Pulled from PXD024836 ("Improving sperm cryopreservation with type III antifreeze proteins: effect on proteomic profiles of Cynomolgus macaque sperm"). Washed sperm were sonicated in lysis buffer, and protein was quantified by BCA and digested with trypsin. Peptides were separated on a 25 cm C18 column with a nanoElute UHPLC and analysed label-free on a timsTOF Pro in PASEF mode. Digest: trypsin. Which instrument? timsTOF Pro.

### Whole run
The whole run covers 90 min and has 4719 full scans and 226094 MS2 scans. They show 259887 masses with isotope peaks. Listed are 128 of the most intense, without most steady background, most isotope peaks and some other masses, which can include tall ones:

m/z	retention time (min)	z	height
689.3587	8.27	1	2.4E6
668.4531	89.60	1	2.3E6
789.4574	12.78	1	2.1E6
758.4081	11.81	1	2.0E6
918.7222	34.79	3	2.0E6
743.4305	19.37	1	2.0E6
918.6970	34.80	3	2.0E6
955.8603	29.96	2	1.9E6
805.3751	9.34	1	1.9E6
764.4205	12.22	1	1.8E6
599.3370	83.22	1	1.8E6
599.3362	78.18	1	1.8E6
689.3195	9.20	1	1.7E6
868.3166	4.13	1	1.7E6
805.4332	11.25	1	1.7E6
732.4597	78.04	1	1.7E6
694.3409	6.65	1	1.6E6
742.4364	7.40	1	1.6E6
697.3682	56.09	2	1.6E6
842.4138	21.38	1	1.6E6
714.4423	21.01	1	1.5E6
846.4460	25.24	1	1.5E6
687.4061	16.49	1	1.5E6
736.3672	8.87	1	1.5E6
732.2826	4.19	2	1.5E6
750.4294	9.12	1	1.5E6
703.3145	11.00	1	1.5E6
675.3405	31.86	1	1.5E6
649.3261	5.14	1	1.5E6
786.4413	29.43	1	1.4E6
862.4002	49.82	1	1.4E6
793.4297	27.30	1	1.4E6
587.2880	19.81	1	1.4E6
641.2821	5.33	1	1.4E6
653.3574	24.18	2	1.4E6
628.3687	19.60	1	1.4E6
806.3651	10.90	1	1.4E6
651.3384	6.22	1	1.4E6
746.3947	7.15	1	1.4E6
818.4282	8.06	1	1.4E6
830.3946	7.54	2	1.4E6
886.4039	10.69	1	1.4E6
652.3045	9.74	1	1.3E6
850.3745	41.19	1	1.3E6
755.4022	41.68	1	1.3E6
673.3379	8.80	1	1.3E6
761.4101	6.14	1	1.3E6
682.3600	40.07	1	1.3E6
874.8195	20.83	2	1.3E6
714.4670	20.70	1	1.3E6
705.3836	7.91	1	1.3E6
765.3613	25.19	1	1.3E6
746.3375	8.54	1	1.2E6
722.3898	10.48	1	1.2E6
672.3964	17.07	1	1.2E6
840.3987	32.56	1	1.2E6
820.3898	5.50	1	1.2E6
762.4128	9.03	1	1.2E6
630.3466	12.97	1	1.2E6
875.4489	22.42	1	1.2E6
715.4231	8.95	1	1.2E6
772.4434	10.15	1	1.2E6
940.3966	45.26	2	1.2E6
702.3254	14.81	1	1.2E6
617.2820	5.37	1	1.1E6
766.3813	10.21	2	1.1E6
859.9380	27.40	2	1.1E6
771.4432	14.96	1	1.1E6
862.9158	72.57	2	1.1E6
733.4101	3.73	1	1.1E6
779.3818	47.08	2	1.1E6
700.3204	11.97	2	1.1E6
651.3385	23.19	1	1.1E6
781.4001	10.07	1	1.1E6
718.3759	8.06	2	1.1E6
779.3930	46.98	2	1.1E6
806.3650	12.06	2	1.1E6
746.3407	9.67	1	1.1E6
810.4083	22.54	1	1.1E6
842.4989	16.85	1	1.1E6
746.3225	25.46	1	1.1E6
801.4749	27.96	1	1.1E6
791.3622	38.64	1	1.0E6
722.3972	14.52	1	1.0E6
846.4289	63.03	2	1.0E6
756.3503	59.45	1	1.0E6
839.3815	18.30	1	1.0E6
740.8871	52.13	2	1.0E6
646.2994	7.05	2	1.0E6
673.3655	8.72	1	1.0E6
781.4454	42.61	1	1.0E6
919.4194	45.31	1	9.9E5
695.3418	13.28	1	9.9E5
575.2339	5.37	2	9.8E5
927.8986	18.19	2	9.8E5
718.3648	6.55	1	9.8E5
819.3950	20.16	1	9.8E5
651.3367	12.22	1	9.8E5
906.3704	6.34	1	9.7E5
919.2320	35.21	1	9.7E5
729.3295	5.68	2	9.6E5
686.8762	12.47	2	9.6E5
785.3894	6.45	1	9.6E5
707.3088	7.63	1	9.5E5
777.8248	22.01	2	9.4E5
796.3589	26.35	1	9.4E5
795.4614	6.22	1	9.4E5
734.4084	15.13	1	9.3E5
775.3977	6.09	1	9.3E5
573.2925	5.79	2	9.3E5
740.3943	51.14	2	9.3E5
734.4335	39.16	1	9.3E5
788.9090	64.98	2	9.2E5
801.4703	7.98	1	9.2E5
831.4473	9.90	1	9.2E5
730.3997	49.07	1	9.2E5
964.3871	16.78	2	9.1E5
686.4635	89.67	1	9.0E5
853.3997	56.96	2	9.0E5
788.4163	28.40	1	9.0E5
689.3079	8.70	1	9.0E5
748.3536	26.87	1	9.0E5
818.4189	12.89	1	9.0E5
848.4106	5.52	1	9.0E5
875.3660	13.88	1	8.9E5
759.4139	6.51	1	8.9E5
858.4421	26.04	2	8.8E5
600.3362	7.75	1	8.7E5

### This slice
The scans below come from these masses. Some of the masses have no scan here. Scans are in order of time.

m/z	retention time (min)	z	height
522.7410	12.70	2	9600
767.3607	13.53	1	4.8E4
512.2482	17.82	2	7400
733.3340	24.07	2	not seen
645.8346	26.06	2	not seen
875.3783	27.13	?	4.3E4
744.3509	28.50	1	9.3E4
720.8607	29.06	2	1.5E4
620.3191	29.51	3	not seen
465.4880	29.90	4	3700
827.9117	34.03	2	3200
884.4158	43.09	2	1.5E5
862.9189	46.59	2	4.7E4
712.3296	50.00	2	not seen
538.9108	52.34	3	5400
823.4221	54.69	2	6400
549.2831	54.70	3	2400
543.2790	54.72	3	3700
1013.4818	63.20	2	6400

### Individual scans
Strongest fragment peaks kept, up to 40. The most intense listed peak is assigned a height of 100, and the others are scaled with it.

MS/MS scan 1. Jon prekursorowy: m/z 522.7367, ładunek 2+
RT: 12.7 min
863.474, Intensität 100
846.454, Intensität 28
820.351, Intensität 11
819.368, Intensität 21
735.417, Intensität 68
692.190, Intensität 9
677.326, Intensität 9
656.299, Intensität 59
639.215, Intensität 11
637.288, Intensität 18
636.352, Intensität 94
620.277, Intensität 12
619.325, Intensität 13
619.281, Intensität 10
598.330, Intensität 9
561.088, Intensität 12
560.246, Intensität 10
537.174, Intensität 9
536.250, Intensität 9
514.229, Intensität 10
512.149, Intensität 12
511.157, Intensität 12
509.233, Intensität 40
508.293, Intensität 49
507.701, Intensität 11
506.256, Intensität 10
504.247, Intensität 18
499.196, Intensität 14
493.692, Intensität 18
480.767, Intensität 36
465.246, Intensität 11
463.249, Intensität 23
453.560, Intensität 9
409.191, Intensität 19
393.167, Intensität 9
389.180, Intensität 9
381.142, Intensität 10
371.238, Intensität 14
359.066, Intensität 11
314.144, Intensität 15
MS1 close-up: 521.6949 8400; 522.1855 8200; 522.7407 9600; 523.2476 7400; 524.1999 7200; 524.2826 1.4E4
Call: GS(-h2o)VYFTC(cam)TK
Confidence: strong, 85%
Peak assignments: y4 (509.233), y5 (656.299), y6 (819.368), b4 (389.180), b5 (536.250), b6 (637.288), b6-H2O (619.281), prec-NH3^2+ (514.229)

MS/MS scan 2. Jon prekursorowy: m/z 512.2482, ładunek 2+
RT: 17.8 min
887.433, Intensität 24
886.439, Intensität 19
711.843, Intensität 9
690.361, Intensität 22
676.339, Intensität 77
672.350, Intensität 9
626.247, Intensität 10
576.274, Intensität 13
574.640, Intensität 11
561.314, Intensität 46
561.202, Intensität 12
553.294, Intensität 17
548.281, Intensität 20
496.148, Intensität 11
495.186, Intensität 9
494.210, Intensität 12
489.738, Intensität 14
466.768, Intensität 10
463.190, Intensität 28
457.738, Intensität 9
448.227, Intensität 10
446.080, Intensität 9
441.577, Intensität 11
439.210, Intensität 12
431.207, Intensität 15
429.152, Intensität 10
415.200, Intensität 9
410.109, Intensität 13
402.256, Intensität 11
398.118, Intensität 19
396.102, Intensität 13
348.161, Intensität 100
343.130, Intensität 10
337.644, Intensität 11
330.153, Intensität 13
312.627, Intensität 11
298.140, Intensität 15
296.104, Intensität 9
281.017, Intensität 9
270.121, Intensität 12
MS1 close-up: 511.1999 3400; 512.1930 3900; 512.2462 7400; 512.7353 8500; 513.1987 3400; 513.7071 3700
Call: HD(-h2o)LDLIC(cam)R
Confidence: strong, 85%
Peak assignments: y3 (448.227), y4 (561.314), y5 (676.339), y7 (886.439), b3 (348.161), b4 (463.190), b5 (576.274), y3-NH3 (431.207), b3-H2O (330.153), a5 (548.281)

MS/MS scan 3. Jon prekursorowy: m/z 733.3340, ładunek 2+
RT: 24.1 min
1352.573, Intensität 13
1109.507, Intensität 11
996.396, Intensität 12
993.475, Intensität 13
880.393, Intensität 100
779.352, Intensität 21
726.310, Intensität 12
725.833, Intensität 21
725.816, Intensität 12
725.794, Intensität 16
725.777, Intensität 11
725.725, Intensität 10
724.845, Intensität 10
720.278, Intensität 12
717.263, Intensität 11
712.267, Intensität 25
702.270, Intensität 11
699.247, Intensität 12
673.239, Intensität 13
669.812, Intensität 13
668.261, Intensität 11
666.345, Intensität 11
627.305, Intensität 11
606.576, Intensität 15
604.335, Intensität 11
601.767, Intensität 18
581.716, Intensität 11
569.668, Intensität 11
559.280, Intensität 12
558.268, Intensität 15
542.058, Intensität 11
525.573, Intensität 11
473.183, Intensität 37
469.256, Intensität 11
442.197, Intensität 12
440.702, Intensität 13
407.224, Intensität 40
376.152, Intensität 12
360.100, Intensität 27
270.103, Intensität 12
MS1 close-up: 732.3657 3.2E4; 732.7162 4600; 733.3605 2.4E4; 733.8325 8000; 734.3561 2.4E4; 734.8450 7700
Call: IDEDITDEQPYK
Confidence: strong, 90%
Peak assignments: y3 (407.224), y6 (779.352), y7 (880.393), y7^2+ (440.702), y8 (993.475), y11 (1352.573), b4 (473.183), internal DED (360.100)

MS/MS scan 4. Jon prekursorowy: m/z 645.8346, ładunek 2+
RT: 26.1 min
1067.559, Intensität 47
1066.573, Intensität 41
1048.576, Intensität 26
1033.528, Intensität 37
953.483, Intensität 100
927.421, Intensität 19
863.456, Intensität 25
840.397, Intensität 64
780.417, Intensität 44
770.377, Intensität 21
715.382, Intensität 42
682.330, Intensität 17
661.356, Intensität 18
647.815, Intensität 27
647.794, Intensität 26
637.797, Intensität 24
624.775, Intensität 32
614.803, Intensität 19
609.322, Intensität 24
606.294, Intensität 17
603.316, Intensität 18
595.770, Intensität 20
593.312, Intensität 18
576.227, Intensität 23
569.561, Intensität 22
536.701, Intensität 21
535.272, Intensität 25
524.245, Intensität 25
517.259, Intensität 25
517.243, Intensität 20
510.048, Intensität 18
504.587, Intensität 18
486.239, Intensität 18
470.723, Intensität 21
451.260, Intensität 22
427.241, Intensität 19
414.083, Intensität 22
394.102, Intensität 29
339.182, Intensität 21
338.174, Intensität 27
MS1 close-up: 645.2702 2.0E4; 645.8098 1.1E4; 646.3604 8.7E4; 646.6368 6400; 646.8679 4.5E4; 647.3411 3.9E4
Call: SHLLASFETGTK
Confidence: strong, 85%
Peak assignments: y5 (535.272), y6 (682.330), y8 (840.397), y9 (953.483), y10 (1066.573), b3 (338.174), b4 (451.260), b6 (609.322), y5-H2O (517.259), y11-H2O^2+ (593.312)

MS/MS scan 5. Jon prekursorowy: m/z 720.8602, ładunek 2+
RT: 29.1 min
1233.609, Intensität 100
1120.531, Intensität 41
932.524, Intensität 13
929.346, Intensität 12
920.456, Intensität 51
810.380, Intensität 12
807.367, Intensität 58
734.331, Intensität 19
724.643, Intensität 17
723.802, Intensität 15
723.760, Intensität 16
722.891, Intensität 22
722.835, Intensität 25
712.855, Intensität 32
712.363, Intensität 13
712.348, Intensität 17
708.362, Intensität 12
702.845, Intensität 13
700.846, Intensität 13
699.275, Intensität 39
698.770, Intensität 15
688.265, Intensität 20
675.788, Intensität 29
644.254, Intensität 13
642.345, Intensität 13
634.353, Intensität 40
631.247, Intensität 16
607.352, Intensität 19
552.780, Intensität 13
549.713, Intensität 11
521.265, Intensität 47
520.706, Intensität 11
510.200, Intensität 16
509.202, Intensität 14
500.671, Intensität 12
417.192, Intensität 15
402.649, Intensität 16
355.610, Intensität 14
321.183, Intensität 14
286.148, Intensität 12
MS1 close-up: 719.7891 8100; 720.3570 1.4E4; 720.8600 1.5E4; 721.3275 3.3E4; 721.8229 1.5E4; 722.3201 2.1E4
Call: none found

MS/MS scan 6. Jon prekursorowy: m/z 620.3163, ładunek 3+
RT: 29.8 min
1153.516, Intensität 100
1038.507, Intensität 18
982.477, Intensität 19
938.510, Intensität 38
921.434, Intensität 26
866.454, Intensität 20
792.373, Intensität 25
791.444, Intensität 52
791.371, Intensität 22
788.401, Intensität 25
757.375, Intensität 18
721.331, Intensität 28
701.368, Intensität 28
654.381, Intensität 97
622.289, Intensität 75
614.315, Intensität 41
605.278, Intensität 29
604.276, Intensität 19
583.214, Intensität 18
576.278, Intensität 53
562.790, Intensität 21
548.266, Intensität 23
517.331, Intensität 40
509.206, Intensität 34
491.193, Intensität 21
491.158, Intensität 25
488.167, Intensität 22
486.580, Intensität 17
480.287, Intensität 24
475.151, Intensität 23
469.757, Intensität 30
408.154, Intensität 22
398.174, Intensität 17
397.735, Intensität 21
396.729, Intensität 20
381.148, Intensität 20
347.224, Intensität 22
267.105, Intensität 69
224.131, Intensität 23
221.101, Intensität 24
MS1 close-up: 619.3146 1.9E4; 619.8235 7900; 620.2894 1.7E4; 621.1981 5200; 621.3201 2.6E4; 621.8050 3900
Call: EHNQLLADFHHIGSIK
Confidence: very strong, 99%
Peak assignments: y3 (347.224), y5 (517.331), y6 (654.381), y7 (791.444), y8 (938.510), y8^2+ (469.757), y10^2+ (562.790), b2 (267.105), b3 (381.148), b4 (509.206), b5 (622.289), b8 (921.434), b4-H2O (491.193), b5-H2O (604.276), b7-H2O (788.401), b14-H2O^2+ (791.371), prec-H2O^3+ (614.315)

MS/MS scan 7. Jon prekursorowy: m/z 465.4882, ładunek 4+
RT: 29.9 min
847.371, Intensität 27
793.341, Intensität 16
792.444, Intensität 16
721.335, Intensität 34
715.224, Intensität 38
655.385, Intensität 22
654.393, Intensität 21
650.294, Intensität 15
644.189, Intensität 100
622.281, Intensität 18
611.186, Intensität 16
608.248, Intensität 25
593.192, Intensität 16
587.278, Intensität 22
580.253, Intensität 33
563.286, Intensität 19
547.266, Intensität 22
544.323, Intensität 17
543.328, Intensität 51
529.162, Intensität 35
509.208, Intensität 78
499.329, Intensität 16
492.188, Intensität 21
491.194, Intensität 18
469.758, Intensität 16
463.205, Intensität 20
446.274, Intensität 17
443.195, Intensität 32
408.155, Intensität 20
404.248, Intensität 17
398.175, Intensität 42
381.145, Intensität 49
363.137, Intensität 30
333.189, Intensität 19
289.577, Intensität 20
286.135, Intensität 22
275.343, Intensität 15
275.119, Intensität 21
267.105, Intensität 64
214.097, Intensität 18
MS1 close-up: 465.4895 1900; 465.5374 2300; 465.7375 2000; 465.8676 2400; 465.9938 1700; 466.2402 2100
The same neutral mass as scan 6, at another charge and at about the same time. The peaks in common include scan 6's b2, b3, b4, b5, y6 and y8^2+.
Call: EHNQLLADFHHIGSIK
Confidence: strong, 90%
Peak assignments: y4 (404.248), y6 (654.393), y8^2+ (469.758), b2 (267.105), b3 (381.145), b4 (509.208), b5 (622.281), y5-H2O (499.329), b3-H2O (363.137), b4-H2O (491.194), b4-NH3 (492.188)

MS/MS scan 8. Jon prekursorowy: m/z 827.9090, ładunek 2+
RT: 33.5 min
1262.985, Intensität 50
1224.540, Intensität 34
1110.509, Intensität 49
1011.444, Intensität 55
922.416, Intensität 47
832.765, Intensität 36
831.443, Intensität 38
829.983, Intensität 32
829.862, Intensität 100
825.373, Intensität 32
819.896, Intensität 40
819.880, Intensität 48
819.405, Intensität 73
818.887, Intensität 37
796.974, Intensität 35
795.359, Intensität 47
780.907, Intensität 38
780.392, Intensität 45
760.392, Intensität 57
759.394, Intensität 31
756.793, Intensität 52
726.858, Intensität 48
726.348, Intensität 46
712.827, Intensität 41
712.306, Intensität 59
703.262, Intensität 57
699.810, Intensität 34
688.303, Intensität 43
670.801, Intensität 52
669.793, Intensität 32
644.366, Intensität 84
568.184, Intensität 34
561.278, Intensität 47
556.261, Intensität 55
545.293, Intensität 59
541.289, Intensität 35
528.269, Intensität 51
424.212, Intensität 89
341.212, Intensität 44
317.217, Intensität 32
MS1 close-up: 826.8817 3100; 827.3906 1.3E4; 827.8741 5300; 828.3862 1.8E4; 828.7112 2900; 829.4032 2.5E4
Call: QVVD(-h2o)C(cam)QLADVNNIGK
Confidence: very weak, 35%
Peak assignments: y3 (317.217), y5 (545.293), y6 (644.366), y7 (759.394), b4 (424.212), b6 (712.306), b7 (825.373), b9 (1011.444), b10 (1110.509), b11 (1224.540), y5-NH3 (528.269), prec-H2O^2+ (818.887), prec-NH3^2+ (819.405)

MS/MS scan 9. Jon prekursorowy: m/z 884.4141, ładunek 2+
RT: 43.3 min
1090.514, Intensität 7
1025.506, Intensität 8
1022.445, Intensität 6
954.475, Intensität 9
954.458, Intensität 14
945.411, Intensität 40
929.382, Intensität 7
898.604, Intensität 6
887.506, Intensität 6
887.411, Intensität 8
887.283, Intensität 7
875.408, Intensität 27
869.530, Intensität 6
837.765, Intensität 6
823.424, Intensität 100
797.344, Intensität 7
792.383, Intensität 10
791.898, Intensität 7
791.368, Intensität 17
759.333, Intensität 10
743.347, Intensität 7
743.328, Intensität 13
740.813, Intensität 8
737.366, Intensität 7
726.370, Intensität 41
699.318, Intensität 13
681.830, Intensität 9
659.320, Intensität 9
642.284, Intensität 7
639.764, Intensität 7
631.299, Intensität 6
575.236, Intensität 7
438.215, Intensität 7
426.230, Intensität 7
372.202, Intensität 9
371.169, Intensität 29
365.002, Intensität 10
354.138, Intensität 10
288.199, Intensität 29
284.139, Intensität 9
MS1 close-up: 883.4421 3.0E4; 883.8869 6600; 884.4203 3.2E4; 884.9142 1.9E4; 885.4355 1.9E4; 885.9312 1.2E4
Call: WPSPSSTAMPPPEDLR
Confidence: very strong, 99%
Peak assignments: y2 (288.199), y6 (726.370), y7 (823.424), y8 (954.475), y9 (1025.506), y15^2+ (791.368), b2 (284.139), b3 (371.169), b6 (642.284), b7 (743.328), b9 (945.411), prec-H2O^2+ (875.408)

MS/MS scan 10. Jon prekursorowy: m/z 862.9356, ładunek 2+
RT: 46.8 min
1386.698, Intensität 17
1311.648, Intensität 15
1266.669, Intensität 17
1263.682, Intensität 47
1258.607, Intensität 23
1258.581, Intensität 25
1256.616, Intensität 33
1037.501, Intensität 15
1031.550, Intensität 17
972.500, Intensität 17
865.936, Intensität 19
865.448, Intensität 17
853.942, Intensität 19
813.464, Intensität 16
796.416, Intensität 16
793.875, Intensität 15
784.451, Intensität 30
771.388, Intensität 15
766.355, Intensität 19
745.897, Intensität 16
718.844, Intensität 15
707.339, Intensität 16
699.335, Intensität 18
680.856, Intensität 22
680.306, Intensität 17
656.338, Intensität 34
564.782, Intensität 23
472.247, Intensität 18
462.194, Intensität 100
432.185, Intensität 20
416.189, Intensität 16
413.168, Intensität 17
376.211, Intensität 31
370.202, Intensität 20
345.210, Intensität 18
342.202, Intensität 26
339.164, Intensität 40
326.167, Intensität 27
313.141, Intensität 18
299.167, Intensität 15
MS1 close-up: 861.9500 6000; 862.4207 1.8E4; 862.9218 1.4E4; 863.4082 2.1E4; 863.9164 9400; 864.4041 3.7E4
Call: LQGAVPFVHTNVPQSM
Confidence: moderate, 70%
Peak assignments: y4 (462.194), b3 (299.167), b4 (370.202), b13^2+ (680.856)

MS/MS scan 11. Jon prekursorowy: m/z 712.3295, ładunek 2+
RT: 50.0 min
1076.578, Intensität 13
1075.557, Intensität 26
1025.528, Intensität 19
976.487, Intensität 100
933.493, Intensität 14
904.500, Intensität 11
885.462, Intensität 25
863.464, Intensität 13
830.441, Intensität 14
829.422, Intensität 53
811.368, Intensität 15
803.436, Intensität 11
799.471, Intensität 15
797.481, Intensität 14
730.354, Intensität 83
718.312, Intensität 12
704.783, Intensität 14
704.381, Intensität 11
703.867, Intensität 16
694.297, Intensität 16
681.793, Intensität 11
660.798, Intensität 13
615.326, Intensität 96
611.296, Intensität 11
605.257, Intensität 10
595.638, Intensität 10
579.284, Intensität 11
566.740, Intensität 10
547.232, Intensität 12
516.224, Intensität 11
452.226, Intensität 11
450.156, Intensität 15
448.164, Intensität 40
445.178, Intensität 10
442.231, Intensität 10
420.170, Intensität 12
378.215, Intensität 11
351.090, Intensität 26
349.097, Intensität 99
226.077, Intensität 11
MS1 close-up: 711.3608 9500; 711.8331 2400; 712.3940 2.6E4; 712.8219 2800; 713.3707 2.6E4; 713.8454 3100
Call: C(cam)GMVFVDPEELK
Confidence: strong, 90%
Peak assignments: y5 (615.326), y6 (730.354), y7 (829.422), y8 (976.487), y9 (1075.557), b3 (349.097), b4 (448.164), b6 (694.297), a4 (420.170)

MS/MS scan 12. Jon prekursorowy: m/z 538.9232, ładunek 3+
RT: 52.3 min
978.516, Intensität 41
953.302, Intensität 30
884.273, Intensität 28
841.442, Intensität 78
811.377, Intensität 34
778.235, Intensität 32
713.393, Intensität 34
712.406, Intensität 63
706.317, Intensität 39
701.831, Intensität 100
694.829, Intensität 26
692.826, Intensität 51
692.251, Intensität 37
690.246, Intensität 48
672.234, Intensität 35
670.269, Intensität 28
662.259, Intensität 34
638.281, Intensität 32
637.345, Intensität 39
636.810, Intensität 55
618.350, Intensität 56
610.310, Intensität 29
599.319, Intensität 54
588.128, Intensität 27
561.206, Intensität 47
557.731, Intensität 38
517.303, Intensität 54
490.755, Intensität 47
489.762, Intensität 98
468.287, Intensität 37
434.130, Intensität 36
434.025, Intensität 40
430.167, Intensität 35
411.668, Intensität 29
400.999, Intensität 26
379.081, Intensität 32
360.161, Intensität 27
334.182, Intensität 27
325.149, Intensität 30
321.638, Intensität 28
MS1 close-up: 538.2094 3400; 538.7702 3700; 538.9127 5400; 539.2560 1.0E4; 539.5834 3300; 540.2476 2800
Call: NVEMYHEIMHALK
Confidence: strong, 85%
Peak assignments: y4 (468.287), y5 (599.319), y6 (712.406), y7 (841.442), y8 (978.516), y8^2+ (489.762), y10^2+ (636.810), y11-NH3^2+ (692.826), b3-H2O (325.149), internal YHE (430.167), internal EMYH (561.206)

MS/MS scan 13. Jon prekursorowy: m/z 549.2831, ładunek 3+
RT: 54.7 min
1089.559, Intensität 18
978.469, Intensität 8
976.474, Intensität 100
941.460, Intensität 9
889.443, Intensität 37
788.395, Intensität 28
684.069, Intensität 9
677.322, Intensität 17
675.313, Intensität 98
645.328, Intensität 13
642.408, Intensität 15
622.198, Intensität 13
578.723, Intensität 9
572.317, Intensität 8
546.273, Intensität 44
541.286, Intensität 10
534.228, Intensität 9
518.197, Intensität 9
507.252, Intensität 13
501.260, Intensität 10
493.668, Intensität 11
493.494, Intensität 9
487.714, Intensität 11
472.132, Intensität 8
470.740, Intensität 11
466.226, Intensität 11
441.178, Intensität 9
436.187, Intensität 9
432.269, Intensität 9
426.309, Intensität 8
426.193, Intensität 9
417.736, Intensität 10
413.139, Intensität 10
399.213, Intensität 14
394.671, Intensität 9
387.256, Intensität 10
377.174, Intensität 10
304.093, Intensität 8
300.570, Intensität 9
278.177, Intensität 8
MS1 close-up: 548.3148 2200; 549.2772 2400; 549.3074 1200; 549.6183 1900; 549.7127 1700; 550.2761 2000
Call: GSLVAELSTIEFSHR
Confidence: very strong, 99%
Peak assignments: y4 (546.273), y5 (675.313), y6 (788.395), y7 (889.443), y8 (976.474), y9 (1089.559)

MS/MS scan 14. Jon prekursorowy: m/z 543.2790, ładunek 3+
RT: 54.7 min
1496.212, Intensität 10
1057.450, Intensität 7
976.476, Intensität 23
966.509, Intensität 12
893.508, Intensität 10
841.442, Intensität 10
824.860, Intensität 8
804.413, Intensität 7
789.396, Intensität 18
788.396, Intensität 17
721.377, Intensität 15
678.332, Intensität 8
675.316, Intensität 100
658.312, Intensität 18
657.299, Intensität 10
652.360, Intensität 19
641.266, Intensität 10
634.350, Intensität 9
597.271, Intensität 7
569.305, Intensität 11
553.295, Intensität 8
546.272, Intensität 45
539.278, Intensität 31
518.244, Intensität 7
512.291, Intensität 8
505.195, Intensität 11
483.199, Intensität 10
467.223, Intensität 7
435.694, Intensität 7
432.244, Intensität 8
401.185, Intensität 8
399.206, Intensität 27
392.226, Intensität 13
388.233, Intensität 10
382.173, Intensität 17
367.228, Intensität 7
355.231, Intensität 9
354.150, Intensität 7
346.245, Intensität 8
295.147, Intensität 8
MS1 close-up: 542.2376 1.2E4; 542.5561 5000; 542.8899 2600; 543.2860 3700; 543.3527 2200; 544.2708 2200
Call: GS(-h2o)LVAELSTIEFSHR
Confidence: very weak, 30%
Runners-up: GSLVAE(-h2o)LSTIEFSHR (very weak, 5%)
Peak assignments (top candidate): y3 (399.206), y4 (546.272), y5 (675.316), y6 (788.396), y8 (976.476), b6 (539.278), b7 (652.360), y2-NH3 (295.147), y5-H2O (657.299), b5-H2O (392.226), b7-H2O (634.350), b8-H2O (721.377)

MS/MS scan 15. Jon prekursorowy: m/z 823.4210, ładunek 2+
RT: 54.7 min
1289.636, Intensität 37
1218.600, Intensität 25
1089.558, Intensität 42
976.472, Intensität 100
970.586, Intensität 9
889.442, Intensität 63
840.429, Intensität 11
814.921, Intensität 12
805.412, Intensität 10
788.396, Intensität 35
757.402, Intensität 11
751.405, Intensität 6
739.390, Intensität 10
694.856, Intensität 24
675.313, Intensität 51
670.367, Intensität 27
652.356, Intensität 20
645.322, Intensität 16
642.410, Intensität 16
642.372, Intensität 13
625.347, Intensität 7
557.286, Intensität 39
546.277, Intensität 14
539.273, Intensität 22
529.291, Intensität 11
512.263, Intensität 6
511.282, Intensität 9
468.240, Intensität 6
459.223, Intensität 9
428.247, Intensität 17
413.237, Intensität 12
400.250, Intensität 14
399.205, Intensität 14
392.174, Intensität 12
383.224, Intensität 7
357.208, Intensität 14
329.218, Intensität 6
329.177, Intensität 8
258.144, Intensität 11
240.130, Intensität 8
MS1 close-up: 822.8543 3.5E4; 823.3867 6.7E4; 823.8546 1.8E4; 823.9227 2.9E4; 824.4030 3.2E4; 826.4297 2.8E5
The same neutral mass as scan 13, in a different charge state and at about the same time. Shared peaks include that scan's y4, y5, y6, y7, y8 and y9.
Call: GSLVAELSTIEFSHR
Confidence: very strong, 99%
Peak assignments: y3 (399.205), y4 (546.277), y5 (675.313), y6 (788.396), y7 (889.442), y8 (976.472), y9 (1089.558), y10 (1218.600), y11 (1289.636), y11^2+ (645.322), y12^2+ (694.856), y13^2+ (751.405), b3 (258.144), b4 (357.208), b5 (428.247), b6 (557.286), b7 (670.367), b8 (757.402), b3-H2O (240.130), b6-H2O (539.273), b7-H2O (652.356), b8-H2O (739.390), b9-H2O (840.429), a4 (329.218), a5 (400.250), a6 (529.291), a7 (642.372), prec-NH3^2+ (814.921), internal LVAE (413.237)

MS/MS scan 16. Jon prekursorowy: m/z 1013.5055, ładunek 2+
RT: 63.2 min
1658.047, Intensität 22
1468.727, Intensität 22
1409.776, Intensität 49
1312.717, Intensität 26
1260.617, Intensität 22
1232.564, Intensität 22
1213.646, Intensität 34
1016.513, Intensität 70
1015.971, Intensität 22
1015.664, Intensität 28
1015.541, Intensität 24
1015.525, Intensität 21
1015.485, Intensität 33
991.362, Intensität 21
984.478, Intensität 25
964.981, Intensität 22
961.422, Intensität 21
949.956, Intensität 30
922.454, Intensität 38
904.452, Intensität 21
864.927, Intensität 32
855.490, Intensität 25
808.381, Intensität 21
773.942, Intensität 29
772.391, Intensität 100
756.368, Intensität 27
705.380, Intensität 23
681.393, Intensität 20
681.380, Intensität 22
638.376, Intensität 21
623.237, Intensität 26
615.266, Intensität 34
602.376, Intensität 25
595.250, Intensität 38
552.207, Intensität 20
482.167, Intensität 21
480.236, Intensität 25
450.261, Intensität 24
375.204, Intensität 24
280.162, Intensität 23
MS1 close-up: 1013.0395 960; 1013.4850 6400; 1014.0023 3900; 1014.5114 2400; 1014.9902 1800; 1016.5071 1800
Call: PSIIGVNNHEC(cam)GFLLPMK
Confidence: moderate, 70%
Peak assignments: y3 (375.204), y14^2+ (808.381), y15^2+ (864.927), y17^2+ (964.981), b7 (681.393), b3-H2O (280.162), b5-H2O (450.261)

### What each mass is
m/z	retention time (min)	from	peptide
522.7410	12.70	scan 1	GS(-h2o)VYFTC(cam)TK
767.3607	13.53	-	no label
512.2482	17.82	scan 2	HD(-h2o)LDLIC(cam)R
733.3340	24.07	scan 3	IDEDITDEQPYK
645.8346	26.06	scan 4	SHLLASFETGTK
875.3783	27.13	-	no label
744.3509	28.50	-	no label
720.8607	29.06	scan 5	no label
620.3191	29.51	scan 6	EHNQLLADFHHIGSIK
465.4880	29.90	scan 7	EHNQLLADFHHIGSIK
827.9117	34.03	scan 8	QVVD(-h2o)C(cam)QLADVNNIGK (only a guess)
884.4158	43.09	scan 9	WPSPSSTAMPPPEDLR
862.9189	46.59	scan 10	LQGAVPFVHTNVPQSM (uncertain)
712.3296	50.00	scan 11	C(cam)GMVFVDPEELK
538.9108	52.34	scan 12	NVEMYHEIMHALK
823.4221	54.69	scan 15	GSLVAELSTIEFSHR
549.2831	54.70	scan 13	GSLVAELSTIEFSHR
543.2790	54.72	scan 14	GS(-h2o)LVAELSTIEFSHR (only a guess)
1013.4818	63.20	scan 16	PSIIGVNNHEC(cam)GFLLPMK (uncertain)